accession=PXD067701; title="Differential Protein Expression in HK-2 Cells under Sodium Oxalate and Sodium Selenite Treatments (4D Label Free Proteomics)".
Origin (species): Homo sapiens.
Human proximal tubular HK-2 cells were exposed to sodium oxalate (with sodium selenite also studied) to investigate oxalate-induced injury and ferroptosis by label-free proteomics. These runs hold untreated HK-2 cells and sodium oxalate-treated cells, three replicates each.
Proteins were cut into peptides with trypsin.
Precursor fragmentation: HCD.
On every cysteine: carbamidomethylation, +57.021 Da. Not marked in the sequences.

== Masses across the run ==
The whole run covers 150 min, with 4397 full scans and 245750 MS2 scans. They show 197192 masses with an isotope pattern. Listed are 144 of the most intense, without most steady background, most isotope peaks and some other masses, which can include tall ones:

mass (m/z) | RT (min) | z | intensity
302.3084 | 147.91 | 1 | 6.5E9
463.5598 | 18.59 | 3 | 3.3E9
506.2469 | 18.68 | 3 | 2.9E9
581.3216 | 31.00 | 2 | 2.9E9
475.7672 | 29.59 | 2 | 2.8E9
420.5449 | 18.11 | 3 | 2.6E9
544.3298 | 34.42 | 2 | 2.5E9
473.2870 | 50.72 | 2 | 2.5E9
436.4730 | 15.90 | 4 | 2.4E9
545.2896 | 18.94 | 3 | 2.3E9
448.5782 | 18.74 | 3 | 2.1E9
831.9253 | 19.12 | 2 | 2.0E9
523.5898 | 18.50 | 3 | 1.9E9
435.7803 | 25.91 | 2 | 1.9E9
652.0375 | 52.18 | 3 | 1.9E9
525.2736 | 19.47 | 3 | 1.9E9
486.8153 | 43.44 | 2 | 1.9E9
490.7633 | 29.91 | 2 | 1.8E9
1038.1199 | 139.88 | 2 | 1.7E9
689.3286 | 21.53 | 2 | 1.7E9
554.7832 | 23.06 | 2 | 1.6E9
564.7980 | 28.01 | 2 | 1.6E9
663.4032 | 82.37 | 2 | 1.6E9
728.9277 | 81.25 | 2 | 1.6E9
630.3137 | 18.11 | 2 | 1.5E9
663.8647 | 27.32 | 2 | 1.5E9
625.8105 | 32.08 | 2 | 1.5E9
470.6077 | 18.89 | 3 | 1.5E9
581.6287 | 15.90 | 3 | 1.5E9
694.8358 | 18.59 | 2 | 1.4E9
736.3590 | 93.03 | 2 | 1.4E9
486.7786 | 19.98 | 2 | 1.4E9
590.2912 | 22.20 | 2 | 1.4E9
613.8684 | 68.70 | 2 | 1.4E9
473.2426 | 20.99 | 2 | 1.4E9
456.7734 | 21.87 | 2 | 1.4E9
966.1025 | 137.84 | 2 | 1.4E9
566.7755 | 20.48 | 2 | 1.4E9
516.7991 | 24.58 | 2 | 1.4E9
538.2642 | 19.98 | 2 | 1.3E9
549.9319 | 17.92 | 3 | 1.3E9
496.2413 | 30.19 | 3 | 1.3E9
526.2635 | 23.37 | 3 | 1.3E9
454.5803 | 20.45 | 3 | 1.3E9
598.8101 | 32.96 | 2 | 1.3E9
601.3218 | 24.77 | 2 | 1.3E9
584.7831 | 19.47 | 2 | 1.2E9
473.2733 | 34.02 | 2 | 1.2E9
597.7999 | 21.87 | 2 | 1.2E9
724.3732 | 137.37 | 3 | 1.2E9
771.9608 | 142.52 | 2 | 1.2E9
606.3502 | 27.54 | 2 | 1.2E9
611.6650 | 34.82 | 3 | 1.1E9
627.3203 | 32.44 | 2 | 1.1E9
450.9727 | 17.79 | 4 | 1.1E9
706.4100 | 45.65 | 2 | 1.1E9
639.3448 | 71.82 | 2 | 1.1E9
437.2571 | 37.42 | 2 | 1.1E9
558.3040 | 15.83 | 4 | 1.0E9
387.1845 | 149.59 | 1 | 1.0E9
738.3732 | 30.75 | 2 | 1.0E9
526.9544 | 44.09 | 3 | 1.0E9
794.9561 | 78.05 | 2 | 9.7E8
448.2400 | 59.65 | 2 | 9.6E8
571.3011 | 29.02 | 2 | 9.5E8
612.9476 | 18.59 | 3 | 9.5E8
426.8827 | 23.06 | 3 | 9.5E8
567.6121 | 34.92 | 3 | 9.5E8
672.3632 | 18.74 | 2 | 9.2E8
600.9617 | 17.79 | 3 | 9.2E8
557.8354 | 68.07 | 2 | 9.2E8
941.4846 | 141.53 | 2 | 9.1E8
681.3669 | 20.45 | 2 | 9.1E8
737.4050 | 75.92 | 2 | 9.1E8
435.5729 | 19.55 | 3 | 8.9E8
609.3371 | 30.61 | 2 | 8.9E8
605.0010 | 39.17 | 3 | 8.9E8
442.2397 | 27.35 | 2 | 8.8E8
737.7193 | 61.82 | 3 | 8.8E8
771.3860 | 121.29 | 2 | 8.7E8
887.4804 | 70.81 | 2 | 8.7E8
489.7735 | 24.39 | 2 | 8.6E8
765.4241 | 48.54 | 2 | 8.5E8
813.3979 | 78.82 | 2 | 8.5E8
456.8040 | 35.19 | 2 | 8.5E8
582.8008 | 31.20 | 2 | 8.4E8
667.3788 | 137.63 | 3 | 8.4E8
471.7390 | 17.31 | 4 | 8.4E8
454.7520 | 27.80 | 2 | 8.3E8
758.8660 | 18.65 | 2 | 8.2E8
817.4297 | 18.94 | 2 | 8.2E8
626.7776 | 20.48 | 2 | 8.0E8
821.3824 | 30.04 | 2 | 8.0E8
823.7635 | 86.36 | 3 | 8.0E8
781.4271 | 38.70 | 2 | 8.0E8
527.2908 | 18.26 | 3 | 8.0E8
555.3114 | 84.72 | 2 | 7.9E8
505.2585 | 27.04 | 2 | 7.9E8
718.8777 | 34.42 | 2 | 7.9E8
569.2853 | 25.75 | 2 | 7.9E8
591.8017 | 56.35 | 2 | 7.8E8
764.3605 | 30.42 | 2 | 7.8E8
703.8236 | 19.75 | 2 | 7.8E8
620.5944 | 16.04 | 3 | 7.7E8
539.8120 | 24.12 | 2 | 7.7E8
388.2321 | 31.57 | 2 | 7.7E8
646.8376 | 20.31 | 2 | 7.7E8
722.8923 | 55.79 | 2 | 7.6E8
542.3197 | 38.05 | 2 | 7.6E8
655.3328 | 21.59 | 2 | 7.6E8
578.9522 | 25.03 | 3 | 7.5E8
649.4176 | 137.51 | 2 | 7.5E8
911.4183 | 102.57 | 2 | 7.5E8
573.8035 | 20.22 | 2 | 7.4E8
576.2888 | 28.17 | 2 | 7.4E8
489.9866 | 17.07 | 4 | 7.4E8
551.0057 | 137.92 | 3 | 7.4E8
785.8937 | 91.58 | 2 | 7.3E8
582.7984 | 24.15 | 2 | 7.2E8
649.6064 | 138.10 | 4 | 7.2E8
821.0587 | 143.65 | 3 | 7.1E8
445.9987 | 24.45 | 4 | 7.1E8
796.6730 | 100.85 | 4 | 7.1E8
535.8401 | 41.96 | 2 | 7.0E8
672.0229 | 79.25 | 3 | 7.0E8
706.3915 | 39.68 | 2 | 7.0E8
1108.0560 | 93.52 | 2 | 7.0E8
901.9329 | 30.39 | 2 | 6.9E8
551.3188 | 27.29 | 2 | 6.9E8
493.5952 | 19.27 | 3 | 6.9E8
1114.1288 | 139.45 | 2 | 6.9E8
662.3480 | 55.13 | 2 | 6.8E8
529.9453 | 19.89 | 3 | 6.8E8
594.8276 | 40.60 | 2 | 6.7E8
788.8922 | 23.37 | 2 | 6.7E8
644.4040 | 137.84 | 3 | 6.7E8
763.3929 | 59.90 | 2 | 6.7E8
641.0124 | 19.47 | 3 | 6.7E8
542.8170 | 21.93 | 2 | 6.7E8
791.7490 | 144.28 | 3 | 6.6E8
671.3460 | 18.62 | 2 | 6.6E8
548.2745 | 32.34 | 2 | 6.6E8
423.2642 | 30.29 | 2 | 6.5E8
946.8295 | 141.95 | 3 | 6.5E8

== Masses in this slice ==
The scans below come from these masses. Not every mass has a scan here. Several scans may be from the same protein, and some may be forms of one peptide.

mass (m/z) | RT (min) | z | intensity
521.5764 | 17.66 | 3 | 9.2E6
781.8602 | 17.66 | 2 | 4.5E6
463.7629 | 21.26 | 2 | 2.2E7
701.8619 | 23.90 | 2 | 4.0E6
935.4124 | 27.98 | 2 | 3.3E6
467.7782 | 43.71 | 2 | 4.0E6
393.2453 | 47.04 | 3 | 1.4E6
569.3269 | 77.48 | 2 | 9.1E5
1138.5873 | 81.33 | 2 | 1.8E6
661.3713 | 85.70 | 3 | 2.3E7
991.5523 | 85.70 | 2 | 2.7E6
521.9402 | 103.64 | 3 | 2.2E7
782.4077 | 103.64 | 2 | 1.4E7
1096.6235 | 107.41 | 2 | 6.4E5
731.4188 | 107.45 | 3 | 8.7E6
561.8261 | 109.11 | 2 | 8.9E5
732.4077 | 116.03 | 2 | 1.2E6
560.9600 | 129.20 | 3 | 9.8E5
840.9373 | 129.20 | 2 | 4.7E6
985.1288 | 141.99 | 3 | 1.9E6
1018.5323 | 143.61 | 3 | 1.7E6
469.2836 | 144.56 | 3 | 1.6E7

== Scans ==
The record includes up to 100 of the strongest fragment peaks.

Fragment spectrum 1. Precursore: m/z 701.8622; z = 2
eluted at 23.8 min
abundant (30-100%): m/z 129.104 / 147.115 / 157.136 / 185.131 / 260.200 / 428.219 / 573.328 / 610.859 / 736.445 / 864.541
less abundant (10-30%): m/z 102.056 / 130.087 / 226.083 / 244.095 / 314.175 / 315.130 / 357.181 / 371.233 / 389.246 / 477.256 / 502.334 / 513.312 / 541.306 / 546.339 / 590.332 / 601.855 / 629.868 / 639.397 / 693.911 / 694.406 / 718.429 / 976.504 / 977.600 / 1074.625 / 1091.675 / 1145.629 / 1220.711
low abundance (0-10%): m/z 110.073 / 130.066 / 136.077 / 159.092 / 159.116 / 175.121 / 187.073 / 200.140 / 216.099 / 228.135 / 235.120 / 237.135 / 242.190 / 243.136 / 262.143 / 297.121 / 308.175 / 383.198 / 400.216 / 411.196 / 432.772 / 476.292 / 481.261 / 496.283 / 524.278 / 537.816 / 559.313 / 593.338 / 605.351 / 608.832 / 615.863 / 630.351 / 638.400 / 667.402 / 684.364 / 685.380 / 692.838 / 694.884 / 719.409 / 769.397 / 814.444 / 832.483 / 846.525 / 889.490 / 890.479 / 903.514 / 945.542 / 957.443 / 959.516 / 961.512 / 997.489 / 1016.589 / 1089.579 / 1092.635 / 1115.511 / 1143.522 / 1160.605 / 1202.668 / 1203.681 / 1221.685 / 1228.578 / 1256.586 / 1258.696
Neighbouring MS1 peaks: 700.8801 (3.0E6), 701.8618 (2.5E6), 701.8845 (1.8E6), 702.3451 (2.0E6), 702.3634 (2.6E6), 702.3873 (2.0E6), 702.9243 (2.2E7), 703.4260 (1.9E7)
Labelled peaks: {"imm. E": 102.056, "y1-H2O": 129.104, "y1-NH3": 130.087, "y1": 147.115, "imm. W": 159.092, "b2": 187.073, "y2-H2O": 242.190, "y2": 260.200, "y10++": 608.832, "b9": 957.443, "b10": 1143.522}
Top candidate: ADEDSSRPVWLK
Estimated confidence: doubtful

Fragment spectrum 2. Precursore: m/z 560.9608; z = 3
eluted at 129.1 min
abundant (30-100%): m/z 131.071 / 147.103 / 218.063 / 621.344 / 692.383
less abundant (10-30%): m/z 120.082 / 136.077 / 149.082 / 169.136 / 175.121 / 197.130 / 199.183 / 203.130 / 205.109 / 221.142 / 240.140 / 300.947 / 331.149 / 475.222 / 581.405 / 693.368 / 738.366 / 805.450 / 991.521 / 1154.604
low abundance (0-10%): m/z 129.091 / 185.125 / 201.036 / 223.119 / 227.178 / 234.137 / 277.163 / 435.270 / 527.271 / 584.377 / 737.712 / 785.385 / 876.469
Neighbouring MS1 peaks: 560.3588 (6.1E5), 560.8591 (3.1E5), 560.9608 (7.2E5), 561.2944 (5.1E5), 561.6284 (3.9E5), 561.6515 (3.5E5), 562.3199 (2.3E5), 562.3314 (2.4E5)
Labelled peaks: {"imm. F": 120.082, "imm. Y": 136.077, "int PV-CO": 169.136, "y1": 175.121, "int PV": 197.130, "b2": 218.063, "b3": 331.149, "y3": 435.270, "int PVYD": 475.222, "b5": 527.271, "y5": 621.344, "y6": 692.383, "y9": 991.521, "y10": 1154.604}
Top candidate: GCLPVYDALAGEFIR
Estimated confidence: confident

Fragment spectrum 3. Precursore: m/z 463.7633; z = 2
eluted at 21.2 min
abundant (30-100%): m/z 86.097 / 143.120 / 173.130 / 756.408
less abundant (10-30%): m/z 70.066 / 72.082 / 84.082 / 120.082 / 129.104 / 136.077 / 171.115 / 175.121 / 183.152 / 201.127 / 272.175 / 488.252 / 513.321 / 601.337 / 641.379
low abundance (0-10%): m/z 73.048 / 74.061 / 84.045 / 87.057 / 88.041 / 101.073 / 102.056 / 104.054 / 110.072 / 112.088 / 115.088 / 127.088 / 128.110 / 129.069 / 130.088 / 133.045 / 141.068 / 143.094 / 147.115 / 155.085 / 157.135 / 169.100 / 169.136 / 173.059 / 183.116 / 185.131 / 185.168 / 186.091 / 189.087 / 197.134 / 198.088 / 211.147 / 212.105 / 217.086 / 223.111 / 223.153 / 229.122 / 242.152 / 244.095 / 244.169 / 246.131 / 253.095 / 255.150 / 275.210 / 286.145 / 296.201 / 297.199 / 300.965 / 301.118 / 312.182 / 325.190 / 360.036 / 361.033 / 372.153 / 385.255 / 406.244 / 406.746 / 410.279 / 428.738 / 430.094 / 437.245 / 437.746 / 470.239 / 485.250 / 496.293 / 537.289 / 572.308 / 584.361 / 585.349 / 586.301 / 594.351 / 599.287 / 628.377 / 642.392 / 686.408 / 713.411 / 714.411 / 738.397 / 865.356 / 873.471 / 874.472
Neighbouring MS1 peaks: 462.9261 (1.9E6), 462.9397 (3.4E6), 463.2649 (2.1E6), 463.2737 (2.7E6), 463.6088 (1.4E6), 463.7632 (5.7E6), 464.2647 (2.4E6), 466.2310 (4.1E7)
Labelled peaks: {"imm. P": 70.066, "imm. Q-NH3": 84.045, "imm. L/I": 86.097, "imm. D": 88.041, "imm. Q": 101.073, "imm. R-NH3": 112.088, "a2": 143.120, "b2": 171.115, "int DG": 173.059, "y1": 175.121, "int IP-CO": 183.152, "int LD-CO": 201.127, "int IP": 211.147, "int LD": 229.122, "int QI": 242.152, "int DGA": 244.095, "y2-NH3": 255.150, "y2": 272.175, "b3": 286.145, "int DGAQ": 372.153, "y4-NH3": 496.293, "y4": 513.321, "y5": 584.361, "y6": 641.379, "y7-H2O": 738.397, "y7": 756.408}
Top candidate: GLDGAQIPR
Estimated confidence: confident

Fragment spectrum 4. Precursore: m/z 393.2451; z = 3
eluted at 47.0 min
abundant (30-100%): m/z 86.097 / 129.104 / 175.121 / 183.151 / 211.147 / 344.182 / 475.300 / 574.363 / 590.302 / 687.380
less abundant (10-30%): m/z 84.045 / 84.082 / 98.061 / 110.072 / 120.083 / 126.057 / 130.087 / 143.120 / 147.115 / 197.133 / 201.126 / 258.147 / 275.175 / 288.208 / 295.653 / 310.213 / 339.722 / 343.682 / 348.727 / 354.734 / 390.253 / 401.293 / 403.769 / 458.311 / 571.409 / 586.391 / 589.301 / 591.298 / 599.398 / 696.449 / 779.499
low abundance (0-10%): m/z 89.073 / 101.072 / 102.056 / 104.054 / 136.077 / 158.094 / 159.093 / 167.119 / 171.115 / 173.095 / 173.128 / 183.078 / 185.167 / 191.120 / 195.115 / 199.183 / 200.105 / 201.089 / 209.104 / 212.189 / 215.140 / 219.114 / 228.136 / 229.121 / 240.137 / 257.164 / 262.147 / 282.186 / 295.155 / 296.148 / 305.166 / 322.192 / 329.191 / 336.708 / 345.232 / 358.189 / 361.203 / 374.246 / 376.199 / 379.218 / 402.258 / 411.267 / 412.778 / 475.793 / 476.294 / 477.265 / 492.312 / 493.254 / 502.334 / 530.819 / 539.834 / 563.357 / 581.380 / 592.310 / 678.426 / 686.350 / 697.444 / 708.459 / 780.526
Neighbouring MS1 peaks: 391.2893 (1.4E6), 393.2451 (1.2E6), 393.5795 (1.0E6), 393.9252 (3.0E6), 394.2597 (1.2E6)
Labelled peaks: {"imm. E-H2O": 84.045, "imm. L/I": 86.097, "imm. E": 102.056, "imm. H": 110.072, "y1-NH3": 158.094, "y1": 175.121, "a2": 201.126, "b2": 229.121, "y2": 288.208, "int AHI": 322.192, "y3": 345.232, "y6++": 354.734, "y7++": 390.253, "y4": 458.311, "y9++": 475.300, "y10-H2O++": 530.819, "y10++": 539.834, "y6": 708.459, "y7": 779.499}
Top candidate: VEAVAHILGIR
Estimated confidence: confident

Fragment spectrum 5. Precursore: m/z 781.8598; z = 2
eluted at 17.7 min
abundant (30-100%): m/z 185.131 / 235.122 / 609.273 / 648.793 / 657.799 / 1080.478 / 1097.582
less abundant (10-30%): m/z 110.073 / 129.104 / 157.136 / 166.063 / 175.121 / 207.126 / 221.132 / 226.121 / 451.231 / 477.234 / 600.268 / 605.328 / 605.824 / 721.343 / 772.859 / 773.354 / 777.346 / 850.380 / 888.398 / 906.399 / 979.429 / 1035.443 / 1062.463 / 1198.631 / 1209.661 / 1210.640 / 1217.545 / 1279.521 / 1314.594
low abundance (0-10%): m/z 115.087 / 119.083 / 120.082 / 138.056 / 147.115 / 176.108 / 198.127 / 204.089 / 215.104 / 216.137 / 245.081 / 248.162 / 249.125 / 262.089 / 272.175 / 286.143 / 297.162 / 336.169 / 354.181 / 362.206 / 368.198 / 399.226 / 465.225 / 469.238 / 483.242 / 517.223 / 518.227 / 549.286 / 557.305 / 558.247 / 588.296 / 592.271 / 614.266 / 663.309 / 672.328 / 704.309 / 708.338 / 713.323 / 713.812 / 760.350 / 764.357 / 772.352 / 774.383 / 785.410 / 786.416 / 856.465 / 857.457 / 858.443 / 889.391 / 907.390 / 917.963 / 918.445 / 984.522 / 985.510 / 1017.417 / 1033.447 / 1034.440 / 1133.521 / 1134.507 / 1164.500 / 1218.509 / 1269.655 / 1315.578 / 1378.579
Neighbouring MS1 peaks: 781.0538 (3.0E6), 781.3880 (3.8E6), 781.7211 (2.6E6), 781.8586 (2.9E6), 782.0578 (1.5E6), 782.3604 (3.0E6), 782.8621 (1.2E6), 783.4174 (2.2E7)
Labelled peaks: {"imm. H": 110.073, "imm. F": 120.082, "y1": 175.121, "a2": 221.132, "b2": 249.125, "int TPH": 336.169, "b4-H2O": 465.225, "b4": 483.242, "y10-H2O++": 600.268, "y10++": 609.273, "y11-H2O++": 648.793, "y11++": 657.799, "y6-NH3": 704.309, "y6": 721.343, "p-H2O++": 772.859, "p-NH3++": 773.354, "y7": 850.380, "y8": 979.429, "y9-H2O": 1062.463, "y9": 1080.478, "y10": 1217.545, "y11": 1314.594}
Top candidate: FTPHTEEGCLSER
Estimated confidence: confident

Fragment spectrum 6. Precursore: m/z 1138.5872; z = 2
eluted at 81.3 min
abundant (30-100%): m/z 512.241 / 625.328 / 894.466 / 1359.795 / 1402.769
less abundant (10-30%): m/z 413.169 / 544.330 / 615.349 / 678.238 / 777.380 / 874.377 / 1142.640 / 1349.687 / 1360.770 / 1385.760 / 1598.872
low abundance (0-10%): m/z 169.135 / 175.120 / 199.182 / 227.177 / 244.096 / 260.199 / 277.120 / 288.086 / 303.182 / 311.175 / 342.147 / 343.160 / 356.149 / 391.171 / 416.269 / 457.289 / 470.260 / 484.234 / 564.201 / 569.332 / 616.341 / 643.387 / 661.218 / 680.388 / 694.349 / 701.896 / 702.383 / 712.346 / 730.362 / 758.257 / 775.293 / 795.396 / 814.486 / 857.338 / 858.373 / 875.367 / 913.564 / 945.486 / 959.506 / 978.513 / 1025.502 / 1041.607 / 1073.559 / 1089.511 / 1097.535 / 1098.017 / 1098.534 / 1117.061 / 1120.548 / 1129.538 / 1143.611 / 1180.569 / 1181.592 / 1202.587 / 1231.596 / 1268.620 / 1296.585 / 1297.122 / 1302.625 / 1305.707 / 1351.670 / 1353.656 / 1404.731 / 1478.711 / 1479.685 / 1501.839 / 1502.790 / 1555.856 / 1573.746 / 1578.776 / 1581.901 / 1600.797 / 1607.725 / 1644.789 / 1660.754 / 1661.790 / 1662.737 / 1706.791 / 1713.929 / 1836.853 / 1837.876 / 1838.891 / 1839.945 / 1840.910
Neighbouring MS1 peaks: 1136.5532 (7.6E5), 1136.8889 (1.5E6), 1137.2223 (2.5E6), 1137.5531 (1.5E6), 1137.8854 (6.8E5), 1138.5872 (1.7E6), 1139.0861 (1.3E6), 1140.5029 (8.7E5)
Labelled peaks: {"y1": 175.120, "b3": 288.086, "y2": 303.182, "int NPV": 311.175, "y3": 416.269, "y5": 544.330, "b5": 564.201, "y6": 643.387, "b6-NH3": 661.218, "b6": 678.238, "y13++": 701.896, "b7-NH3": 758.257, "b7": 775.293, "y7": 814.486, "b8-NH3": 857.338, "y8": 913.564, "y10": 1041.607, "y12": 1305.707, "y13-NH3": 1385.760, "y13": 1402.769, "y14": 1501.839, "y15-NH3": 1581.901, "y15": 1598.872}
Top candidate: DGDFENPVPYTGAVK[+43.0058]VGAIQR
Estimated confidence: fairly confident

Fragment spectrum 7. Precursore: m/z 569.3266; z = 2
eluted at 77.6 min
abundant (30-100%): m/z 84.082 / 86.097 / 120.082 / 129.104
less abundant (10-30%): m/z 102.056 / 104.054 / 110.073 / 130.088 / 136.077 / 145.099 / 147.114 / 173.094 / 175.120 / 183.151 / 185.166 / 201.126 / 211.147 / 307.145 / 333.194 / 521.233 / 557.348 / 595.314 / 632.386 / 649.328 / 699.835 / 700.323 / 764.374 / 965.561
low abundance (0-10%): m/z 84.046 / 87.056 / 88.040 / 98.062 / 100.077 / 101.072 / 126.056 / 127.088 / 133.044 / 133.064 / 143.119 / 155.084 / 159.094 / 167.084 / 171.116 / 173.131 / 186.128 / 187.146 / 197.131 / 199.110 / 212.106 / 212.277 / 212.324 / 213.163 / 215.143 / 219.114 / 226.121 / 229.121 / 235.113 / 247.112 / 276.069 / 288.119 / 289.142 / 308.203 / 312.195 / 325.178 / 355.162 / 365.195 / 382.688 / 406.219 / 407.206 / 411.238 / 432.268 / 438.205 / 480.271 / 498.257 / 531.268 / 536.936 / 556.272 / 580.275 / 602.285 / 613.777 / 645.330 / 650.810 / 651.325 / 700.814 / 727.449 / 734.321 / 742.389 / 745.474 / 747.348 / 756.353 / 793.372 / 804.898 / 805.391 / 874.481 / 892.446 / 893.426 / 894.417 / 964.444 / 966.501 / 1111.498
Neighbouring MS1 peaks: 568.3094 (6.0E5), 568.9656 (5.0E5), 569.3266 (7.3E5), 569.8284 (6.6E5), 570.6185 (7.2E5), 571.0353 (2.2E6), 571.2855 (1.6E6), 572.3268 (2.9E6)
Labelled peaks: {"imm. K-NH3": 84.082, "imm. L/I": 86.097, "y1-H2O": 129.104, "y1-NH3": 130.088, "imm. Y": 136.077, "a2": 145.099, "y1": 147.114, "b2-H2O": 155.084, "imm. W": 159.094, "b2": 173.094, "b3-H2O": 212.106, "y2": 333.194, "y3": 432.268, "y5": 632.386, "y6-H2O": 727.449, "y6": 745.474, "y8": 965.561}
Top candidate: ATGYLSIVWK
Estimated confidence: confident

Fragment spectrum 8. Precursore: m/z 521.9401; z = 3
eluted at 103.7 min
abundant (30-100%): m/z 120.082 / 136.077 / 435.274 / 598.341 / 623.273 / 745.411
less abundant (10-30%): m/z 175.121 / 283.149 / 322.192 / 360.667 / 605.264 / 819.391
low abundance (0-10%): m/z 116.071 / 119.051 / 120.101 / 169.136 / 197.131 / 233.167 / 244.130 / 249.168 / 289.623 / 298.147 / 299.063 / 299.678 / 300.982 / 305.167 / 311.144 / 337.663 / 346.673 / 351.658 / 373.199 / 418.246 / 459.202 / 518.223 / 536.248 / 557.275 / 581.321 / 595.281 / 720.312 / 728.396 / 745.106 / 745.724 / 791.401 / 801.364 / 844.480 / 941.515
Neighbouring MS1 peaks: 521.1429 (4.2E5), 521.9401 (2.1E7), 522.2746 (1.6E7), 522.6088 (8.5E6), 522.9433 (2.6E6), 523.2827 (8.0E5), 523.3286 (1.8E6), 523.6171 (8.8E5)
Labelled peaks: {"imm. F": 120.082, "imm. Y": 136.077, "int PV-CO": 169.136, "y1": 175.121, "int PV": 197.131, "b2": 244.130, "int FY-CO": 283.149, "y4++": 299.678, "y2-NH3": 305.167, "int FY": 311.144, "y2": 322.192, "b6-H2O++": 351.658, "b6++": 360.667, "y3-NH3": 418.246, "y3": 435.274, "y4-NH3": 581.321, "a5": 595.281, "y4": 598.341, "b5-H2O": 605.264, "b5": 623.273, "b6": 720.312, "y5-NH3": 728.396, "y5": 745.411, "a7": 791.401, "b7": 819.391, "y6": 844.480, "y7": 941.515}
Top candidate: DKESYPVFYLFR
Estimated confidence: confident

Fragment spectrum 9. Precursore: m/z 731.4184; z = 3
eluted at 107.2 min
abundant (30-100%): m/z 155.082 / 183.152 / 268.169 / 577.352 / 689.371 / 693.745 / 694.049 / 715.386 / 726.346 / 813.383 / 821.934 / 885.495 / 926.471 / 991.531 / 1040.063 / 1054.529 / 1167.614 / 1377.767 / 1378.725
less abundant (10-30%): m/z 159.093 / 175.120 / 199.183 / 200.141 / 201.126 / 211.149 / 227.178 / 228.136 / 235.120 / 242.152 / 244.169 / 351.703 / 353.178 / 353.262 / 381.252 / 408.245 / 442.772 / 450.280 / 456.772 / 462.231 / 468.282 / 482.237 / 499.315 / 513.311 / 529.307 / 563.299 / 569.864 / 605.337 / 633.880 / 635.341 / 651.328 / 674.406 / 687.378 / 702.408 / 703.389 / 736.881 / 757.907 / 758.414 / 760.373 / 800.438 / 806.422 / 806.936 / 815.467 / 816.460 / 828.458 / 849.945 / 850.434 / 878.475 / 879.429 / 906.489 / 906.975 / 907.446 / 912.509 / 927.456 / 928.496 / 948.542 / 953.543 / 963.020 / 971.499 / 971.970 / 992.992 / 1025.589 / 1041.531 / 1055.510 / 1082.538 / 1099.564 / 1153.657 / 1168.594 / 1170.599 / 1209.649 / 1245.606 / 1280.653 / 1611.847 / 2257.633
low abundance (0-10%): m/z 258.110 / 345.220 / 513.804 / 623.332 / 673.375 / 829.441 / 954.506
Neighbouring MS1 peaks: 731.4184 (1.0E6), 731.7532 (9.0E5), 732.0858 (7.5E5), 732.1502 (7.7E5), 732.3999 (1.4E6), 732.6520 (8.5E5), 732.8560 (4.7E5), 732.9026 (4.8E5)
Labelled peaks: {"y1": 175.120, "a2": 183.152, "b3": 268.169, "b4": 381.252, "b8++": 408.245, "b9++": 456.772, "y4": 462.231, "int PGLLS": 468.282, "b10++": 513.311, "b12++": 633.880, "y12++": 689.371, "y6": 726.346, "y13++": 757.907, "y13++ M+1": 758.414, "y14++": 806.422, "y7": 813.383, "b8": 815.467, "y15++": 849.945, "y16++": 906.489, "y8": 926.471, "y17-NH3++": 954.506, "y17++": 963.020, "y18++": 991.531, "y19++": 1040.063, "y9": 1054.529, "y10": 1167.614, "y14": 1611.847}
Top candidate: IPGLLSPHPLLQLSYTATDR
Estimated confidence: confident

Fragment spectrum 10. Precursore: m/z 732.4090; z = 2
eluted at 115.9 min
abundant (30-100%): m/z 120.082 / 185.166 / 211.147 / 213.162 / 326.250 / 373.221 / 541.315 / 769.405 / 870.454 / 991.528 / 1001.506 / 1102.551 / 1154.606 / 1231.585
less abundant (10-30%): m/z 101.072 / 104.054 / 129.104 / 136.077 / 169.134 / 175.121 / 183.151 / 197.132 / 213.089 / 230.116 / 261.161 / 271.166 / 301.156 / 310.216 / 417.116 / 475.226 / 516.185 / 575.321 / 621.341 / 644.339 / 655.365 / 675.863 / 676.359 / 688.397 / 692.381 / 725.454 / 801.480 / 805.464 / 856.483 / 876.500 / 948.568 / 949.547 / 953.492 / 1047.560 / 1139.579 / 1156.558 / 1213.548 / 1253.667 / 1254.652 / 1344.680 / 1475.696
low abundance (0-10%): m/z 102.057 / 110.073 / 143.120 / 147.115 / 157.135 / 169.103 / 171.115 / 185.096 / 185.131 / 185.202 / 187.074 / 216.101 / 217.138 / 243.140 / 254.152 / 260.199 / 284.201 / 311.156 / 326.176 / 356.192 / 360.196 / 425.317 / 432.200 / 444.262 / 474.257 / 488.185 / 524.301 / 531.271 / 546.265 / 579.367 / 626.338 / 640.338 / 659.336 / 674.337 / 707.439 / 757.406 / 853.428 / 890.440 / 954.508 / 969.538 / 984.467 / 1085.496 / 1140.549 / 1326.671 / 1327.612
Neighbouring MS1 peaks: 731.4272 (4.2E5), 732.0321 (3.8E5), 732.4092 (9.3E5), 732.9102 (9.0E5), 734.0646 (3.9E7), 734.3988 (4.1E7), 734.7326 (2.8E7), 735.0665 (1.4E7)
Against scan 2, the neutral mass is about 217.06 Da lighter. Recurring here: scan 2's y1, y5, y6, y9 and y10. Moved by the same mass: scan 2's b5 to 310.216 (b3 here).
Labelled peaks: {"imm. E": 102.057, "imm. F": 120.082, "imm. Y": 136.077, "y1": 175.121, "a2": 183.151, "b2": 211.147, "b3": 310.216, "int PVY": 360.196, "int PVYD": 475.226, "int PVYDA": 546.265, "y5": 621.341, "y12++": 675.863, "y12++ M+1": 676.359, "y6": 692.381, "y7": 805.464, "y8": 876.500, "y9": 991.528, "y10": 1154.606, "y11": 1253.667}
Top candidate: LPVYDALAGEFIR
Estimated confidence: confident

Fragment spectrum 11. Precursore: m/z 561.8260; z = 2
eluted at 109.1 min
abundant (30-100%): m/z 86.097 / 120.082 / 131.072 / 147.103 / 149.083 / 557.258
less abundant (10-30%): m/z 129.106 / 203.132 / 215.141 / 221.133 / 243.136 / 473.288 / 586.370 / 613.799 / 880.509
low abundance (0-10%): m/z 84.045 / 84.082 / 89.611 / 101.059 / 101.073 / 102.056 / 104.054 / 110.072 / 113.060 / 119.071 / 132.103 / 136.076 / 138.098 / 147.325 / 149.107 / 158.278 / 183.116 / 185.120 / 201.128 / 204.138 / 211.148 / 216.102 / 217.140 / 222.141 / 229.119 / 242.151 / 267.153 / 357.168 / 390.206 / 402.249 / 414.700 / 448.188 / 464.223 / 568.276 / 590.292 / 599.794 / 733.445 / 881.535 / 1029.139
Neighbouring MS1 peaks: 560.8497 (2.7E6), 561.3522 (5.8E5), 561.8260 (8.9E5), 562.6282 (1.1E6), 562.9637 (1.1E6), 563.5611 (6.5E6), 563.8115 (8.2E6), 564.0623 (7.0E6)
Labelled peaks: {"imm. E-H2O": 84.045, "imm. L/I": 86.097, "imm. E": 102.056, "imm. F": 120.082, "a2": 215.141, "int LAG": 242.151, "b2": 243.136, "b3": 390.206, "y4": 402.249, "y5": 473.288, "y6": 586.370, "y7": 733.445, "y8": 880.509}
Top candidate: LEFFLAGIGR
Estimated confidence: leaning

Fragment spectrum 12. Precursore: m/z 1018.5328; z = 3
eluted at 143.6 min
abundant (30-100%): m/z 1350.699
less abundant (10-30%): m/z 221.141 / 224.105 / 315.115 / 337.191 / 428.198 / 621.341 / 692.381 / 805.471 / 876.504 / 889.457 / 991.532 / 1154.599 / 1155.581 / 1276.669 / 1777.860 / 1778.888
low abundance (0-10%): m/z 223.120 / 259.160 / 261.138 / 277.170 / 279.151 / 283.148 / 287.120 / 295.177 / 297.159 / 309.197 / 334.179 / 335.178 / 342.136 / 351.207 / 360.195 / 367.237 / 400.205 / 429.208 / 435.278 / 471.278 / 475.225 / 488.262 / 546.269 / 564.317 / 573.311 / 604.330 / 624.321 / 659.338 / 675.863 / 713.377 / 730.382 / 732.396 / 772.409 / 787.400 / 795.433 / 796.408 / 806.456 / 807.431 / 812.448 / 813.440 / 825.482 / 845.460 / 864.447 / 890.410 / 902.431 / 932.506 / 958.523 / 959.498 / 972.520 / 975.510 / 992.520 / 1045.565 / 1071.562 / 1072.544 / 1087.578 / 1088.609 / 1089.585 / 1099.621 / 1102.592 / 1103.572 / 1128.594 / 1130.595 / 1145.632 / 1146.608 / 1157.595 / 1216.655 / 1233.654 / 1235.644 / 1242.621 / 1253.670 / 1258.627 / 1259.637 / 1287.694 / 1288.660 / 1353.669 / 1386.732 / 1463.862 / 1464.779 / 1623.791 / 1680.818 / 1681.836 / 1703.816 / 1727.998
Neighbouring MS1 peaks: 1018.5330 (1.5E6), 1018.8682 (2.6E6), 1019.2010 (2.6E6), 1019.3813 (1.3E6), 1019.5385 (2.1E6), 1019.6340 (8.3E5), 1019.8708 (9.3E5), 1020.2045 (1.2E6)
Labelled peaks: {"int PGC": 315.115, "int YLG": 334.179, "int PVY": 360.195, "int PGCL": 428.198, "y3": 435.278, "b3": 471.278, "int PVYD": 475.225, "b8++": 488.262, "y4": 564.317, "b10++": 573.311, "y5": 621.341, "int PGCLPV": 624.321, "y12++": 675.863, "y6": 692.381, "b6": 713.377, "y13++": 732.396, "b7-NH3": 795.433, "y7": 805.471, "b7": 812.448, "y8": 876.504, "y16++": 889.457, "b8": 975.510, "y9": 991.532, "b9-NH3": 1071.562, "b9": 1088.609, "b10-NH3": 1128.594, "b10": 1145.632, "y10": 1154.599, "y11-H2O": 1235.644, "y11": 1253.670, "b11-H2O": 1258.627, "b11-NH3": 1259.637, "b11": 1276.669, "y12": 1350.699, "y14": 1623.791, "y15": 1680.818, "b15": 1703.816}
Top candidate: WLK[+43.0058]GQGVYLGMPGCLPVYDALAGEFIR
Estimated confidence: tentative
Other candidates: [+43.0058]-WLKGQGVYLGMPGCLPVYDALAGEFIR (tentative)
Localization is not certain.

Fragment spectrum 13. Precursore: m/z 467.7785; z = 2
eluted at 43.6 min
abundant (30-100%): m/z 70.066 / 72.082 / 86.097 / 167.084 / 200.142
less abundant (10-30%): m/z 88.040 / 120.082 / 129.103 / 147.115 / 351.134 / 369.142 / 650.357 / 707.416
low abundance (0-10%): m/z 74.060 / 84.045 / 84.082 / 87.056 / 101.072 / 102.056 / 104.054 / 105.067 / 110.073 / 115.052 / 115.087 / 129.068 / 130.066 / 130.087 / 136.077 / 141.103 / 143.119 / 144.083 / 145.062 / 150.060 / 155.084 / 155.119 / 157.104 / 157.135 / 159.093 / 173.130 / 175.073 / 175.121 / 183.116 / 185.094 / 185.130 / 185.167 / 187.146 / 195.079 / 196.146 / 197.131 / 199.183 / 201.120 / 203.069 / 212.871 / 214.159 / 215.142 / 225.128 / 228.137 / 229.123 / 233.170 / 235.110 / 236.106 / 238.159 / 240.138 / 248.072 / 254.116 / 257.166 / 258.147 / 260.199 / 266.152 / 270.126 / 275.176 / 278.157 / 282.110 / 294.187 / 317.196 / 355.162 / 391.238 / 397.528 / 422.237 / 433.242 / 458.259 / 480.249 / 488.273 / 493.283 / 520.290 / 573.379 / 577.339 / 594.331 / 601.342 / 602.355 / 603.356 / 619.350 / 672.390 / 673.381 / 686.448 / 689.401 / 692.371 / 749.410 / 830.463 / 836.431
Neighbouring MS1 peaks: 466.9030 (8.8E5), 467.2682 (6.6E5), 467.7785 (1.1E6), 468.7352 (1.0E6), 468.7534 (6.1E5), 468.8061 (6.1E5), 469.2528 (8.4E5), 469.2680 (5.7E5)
Labelled peaks: {"imm. T": 74.060, "imm. Q-NH3": 84.045, "imm. K-NH3": 84.082, "imm. L/I": 86.097, "a1": 87.056, "imm. Q": 101.072, "imm. F": 120.082, "y1-H2O": 129.103, "y1-NH3": 130.087, "y1": 147.115, "a2": 200.142, "b2": 228.137, "y2-H2O": 257.166, "y2-NH3": 258.147, "y2": 275.176, "y4": 493.283, "y5": 594.331, "y6-H2O": 689.401, "y6": 707.416}
Top candidate: NILTAFQK
Estimated confidence: fairly confident

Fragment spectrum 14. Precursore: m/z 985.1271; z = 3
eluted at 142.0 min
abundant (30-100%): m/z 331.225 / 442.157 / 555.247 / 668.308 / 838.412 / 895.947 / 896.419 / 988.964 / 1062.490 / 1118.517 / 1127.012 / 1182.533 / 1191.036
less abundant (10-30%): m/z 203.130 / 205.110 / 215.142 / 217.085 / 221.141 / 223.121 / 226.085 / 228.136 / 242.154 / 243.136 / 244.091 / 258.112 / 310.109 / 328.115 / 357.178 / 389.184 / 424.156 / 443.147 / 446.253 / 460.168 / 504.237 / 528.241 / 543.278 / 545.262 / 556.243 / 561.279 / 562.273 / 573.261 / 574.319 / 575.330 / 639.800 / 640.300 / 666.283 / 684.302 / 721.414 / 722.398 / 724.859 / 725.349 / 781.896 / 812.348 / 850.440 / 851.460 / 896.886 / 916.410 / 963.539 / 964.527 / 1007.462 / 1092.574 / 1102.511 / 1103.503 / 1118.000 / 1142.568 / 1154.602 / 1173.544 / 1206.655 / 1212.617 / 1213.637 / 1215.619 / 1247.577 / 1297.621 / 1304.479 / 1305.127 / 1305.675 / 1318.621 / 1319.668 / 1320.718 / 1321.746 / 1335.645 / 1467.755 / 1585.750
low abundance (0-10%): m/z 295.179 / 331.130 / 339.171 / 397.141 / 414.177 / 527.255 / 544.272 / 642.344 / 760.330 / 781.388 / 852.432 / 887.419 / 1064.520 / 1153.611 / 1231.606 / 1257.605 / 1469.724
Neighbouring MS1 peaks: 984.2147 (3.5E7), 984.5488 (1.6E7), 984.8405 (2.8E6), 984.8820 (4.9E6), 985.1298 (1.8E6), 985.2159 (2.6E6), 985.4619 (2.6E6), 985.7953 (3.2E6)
Labelled peaks: {"b2": 217.085, "int NL": 228.136, "int LQ": 242.154, "int QE": 258.112, "b3-H2O": 328.115, "y2": 331.225, "int ENL-H2O": 339.171, "int ENL": 357.178, "y6++": 389.184, "b4-H2O": 442.157, "b4-NH3": 443.147, "y3": 446.253, "b4": 460.168, "y8++": 504.237, "y4-H2O": 543.278, "a5": 545.262, "b5-H2O": 555.247, "y4": 561.279, "b5": 573.261, "y11++": 639.800, "y11++ M+1": 640.300, "y12++": 668.308, "y13++": 724.859, "y6-NH3": 760.330, "y14++": 781.388, "y14++ M+1": 781.896, "b7-H2O": 812.348, "y15++": 838.412, "y16-NH3++": 887.419, "y17++": 988.964, "y8": 1007.462, "y18++": 1062.490, "y19-H2O++": 1118.000, "y19-NH3++": 1118.517, "y19++": 1127.012, "y20-NH3++": 1182.533, "y20++": 1191.036, "y21++": 1247.577}
Top candidate: ESENLQEFWDNLIGGVDMVTDDDRR
Estimated confidence: confident

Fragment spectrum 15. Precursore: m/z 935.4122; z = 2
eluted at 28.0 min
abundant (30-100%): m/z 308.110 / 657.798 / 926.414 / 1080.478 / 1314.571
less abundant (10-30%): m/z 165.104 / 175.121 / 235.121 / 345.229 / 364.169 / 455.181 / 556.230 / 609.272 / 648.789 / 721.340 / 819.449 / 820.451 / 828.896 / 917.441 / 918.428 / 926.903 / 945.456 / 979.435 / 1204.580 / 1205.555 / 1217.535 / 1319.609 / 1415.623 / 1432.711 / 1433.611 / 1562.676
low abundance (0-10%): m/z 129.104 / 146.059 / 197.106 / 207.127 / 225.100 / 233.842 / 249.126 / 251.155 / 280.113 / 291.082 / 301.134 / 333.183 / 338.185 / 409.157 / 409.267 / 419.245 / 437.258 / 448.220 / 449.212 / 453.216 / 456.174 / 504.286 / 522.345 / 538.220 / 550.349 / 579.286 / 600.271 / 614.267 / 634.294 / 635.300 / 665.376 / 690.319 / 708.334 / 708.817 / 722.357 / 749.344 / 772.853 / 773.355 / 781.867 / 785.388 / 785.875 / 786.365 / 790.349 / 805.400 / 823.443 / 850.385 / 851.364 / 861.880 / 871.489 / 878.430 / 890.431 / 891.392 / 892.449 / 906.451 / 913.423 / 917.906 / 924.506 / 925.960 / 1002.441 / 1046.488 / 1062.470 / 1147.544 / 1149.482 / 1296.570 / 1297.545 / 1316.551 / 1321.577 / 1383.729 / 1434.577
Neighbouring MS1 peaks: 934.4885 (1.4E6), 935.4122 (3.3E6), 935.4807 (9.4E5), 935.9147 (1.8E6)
Against scan 5, the neutral mass is about 307.10 Da heavier. Shared peaks include scan 5's y1, y6, y7, y8, y9, y10, y10++ and y11++. Moved by the same mass: that scan's b2 to 556.230 (b4 here), b4 to 790.349 (b6 here).
Labelled peaks: {"y1": 175.121, "int PH-CO": 207.127, "int PH": 235.121, "int FT": 249.126, "a2": 280.113, "b2": 308.110, "int CFT": 409.157, "b3": 455.181, "y4": 504.286, "b4-H2O": 538.220, "b4": 556.230, "y10-H2O++": 600.271, "y10++": 609.272, "y11-H2O++": 648.789, "y11++": 657.798, "y12++": 708.334, "y6": 721.340, "y13-H2O++": 772.853, "y13-NH3++": 773.355, "y13++": 781.867, "b6": 790.349, "y7": 850.385, "y14++": 861.880, "b7": 891.392, "p-H2O++": 926.414, "p-NH3++": 926.903, "y8": 979.435, "b8-H2O": 1002.441, "y9-H2O": 1062.470, "y9": 1080.478, "b9": 1149.482, "y10": 1217.535, "y11-H2O": 1296.570, "y12": 1415.623}
Top candidate: FCFTPHTEEGCLSER
Estimated confidence: confident

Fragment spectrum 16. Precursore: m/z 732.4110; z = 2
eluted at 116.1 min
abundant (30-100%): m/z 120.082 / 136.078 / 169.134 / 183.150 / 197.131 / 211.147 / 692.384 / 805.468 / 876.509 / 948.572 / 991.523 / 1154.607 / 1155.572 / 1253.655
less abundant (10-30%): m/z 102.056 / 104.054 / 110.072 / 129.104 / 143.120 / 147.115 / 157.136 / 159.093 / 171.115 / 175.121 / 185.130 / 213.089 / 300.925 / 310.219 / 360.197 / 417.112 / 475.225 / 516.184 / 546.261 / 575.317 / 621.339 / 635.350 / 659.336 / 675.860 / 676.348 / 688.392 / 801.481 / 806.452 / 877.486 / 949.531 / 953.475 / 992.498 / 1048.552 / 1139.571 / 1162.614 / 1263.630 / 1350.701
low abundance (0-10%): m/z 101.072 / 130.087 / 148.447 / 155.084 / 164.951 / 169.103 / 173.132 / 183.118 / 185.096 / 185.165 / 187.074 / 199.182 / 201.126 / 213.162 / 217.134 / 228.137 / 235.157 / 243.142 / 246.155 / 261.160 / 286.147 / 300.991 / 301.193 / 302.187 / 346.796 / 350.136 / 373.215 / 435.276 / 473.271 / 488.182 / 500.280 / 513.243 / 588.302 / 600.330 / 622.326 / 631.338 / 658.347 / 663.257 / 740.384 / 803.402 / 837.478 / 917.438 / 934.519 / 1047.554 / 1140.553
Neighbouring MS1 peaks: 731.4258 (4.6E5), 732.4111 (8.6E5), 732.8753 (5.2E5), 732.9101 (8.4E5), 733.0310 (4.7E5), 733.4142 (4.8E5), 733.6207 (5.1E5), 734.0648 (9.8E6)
Same precursor as scan 10 and at about the same time. The peaks in common include that scan's y5, y6, y7, y8, y9, y10, y11 and y12++.
Labelled peaks: {"imm. E": 102.056, "imm. F": 120.082, "imm. Y": 136.078, "y1": 175.121, "a2": 183.150, "b2": 211.147, "b3": 310.219, "int YDA": 350.136, "y3": 435.276, "b4": 473.271, "int PVYD": 475.225, "int PVYDA": 546.261, "b5": 588.302, "y5": 621.339, "b6": 659.336, "y12++": 675.860, "y6": 692.384, "y7": 805.468, "y8": 876.509, "y9": 991.523, "y10": 1154.607, "y11": 1253.655, "y12": 1350.701}
Top candidate: LPVYDALAGEFIR
Estimated confidence: confident

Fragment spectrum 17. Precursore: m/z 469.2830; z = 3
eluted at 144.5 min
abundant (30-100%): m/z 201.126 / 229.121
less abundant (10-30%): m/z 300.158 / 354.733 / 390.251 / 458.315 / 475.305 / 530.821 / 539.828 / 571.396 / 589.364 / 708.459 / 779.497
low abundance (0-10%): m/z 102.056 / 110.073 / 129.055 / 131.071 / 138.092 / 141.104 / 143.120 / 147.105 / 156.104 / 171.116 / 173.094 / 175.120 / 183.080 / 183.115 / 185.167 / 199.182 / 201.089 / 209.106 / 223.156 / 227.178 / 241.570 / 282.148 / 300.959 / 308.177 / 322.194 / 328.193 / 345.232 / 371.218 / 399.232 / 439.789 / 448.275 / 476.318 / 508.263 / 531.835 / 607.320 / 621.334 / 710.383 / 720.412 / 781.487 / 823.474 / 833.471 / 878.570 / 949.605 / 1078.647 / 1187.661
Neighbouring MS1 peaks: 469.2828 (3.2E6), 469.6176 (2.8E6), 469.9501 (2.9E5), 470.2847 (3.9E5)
Compared with scan 4, the neutral mass is about 228.11 Da heavier. Shared peaks include that scan's y3, y4, y6, y6++, y7, y7++, y9++ and y10++.
Labelled peaks: {"imm. E": 102.056, "imm. H": 110.073, "int AV-CO": 143.120, "int AV": 171.116, "int EA-CO": 173.094, "y1": 175.120, "int EA-H2O": 183.080, "int IL-CO": 199.182, "int EA": 201.089, "a2": 201.126, "int AH": 209.106, "int IL": 227.178, "b2": 229.121, "int VEA-H2O": 282.148, "int VEA": 300.158, "int VAH": 308.177, "b3": 328.193, "y3": 345.232, "y6++": 354.733, "y7++": 390.251, "y8++": 439.789, "y4": 458.315, "y9++": 475.305, "y10-H2O++": 530.821, "y10++": 539.828, "y5": 571.396, "y11++": 589.364, "y6": 708.459, "y7": 779.497, "y8": 878.570, "y9": 949.605, "y10": 1078.647}
Top candidate: DLVEAVAHILGIR
Estimated confidence: confident

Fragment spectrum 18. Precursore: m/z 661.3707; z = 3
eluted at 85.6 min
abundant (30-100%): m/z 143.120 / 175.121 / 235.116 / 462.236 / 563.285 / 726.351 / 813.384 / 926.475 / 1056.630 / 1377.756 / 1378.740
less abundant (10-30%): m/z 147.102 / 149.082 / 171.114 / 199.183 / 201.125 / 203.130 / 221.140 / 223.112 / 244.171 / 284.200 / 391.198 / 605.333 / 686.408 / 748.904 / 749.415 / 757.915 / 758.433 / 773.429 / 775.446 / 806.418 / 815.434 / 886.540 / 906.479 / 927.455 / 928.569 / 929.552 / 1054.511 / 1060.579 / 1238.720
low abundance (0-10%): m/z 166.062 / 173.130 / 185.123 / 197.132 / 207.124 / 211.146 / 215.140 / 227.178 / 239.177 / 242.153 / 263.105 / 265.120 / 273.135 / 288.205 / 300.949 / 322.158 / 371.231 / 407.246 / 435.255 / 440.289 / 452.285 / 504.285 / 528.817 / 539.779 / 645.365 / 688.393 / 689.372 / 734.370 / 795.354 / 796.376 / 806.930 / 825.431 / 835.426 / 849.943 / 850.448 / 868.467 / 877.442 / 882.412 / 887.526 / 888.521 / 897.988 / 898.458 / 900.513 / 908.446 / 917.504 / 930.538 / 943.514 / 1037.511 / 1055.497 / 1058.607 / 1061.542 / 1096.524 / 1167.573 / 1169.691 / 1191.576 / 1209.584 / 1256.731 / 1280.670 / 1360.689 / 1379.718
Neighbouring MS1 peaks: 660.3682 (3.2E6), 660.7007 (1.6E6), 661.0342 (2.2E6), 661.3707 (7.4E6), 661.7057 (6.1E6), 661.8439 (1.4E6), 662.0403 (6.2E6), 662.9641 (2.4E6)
Relative to scan 9, the neutral mass is about 210.14 Da lighter. Recurring here: scan 9's y7, y8, y9, y12++, y13++, y14++, y15++ and y16++. Shifted by that mass, divided by the ion's charge: scan 9's b4 to 171.114 (b2 here), b8 to 605.333 (b6 here), b12++ to 528.817 (b10++ here).
Labelled peaks: {"a2": 143.120, "b2": 171.114, "int LS-CO": 173.130, "y1": 175.121, "int LL-CO": 199.183, "int LS": 201.125, "int PL": 211.146, "int LL": 227.178, "int LQ": 242.153, "int YT": 265.120, "y5-H2O++": 273.135, "b3": 284.200, "b4": 371.231, "y3": 391.198, "y4": 462.236, "b10++": 528.817, "y5": 563.285, "b6": 605.333, "int PHPLLQ": 686.408, "y12++": 689.372, "y6": 726.351, "y13-H2O++": 748.904, "y13++": 757.915, "y7-H2O": 795.354, "y14++": 806.418, "y7": 813.384, "y15++": 849.943, "y15++ M+1": 850.448, "y16-NH3++": 897.988, "y16++": 906.479, "y8-H2O": 908.446, "y8": 926.475, "b9": 928.569, "y9-NH3": 1037.511, "y9": 1054.511, "b10": 1056.630, "b11": 1169.691, "b12-H2O": 1238.720, "b12": 1256.731, "y11": 1280.670, "y12-NH3": 1360.689, "y12": 1377.756}
Top candidate: GLLSPHPLLQLSYTATDR
Estimated confidence: confident

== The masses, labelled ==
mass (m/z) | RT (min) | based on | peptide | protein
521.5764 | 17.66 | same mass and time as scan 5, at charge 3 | FTPHTEEGCLSER | FASN
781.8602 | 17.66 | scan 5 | FTPHTEEGCLSER | FASN
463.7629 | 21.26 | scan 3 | GLDGAQIPR | FASN
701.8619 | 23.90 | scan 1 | ADEDSSRPVWLK (only a guess) | FASN, if the peptide is right
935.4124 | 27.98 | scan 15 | FCFTPHTEEGCLSER | FASN
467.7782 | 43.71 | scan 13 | NILTAFQK | ERP29
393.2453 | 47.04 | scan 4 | VEAVAHILGIR | FASN
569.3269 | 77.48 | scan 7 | ATGYLSIVWK | FASN
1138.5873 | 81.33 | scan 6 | DGDFENPVPYTGAVK[+43.0058]VGAIQR | ERP29
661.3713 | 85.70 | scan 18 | GLLSPHPLLQLSYTATDR | FASN
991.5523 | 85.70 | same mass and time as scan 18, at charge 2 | GLLSPHPLLQLSYTATDR | FASN
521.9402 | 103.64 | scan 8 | DKESYPVFYLFR | ERP29
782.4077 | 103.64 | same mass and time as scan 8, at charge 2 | DKESYPVFYLFR | ERP29
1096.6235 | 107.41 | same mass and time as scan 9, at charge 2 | IPGLLSPHPLLQLSYTATDR | FASN
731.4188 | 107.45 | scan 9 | IPGLLSPHPLLQLSYTATDR | FASN
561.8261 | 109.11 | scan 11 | LEFFLAGIGR (uncertain) | FASN, if the peptide is right
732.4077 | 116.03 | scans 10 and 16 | LPVYDALAGEFIR | ERP29
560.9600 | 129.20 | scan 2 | GCLPVYDALAGEFIR | ERP29
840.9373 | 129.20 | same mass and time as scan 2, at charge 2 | GCLPVYDALAGEFIR | ERP29
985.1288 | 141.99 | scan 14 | ESENLQEFWDNLIGGVDMVTDDDRR | FASN
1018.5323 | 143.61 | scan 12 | WLK[+43.0058]GQGVYLGMPGCLPVYDALAGEFIR (site uncertain) | ERP29
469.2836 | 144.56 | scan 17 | DLVEAVAHILGIR | FASN

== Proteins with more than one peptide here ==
- Scans 2, 6, 8, 10, 12, 13 and 16: 6 peptides of Endoplasmic reticulum resident protein 29 (ERP29, P30040). These scans cover residues 111-170 and 246-253 of its 261 residues.
- Scans 3, 4, 5, 7, 9, 14, 15, 17 and 18: 9 peptides of Fatty acid synthase (FASN, P49327). These scans cover residues 15-39, 888-897, 1117-1131, 1163-1171, 1256-1275 and 2126-2138 of its 2511 residues. Scans 1 and 11 may belong here too.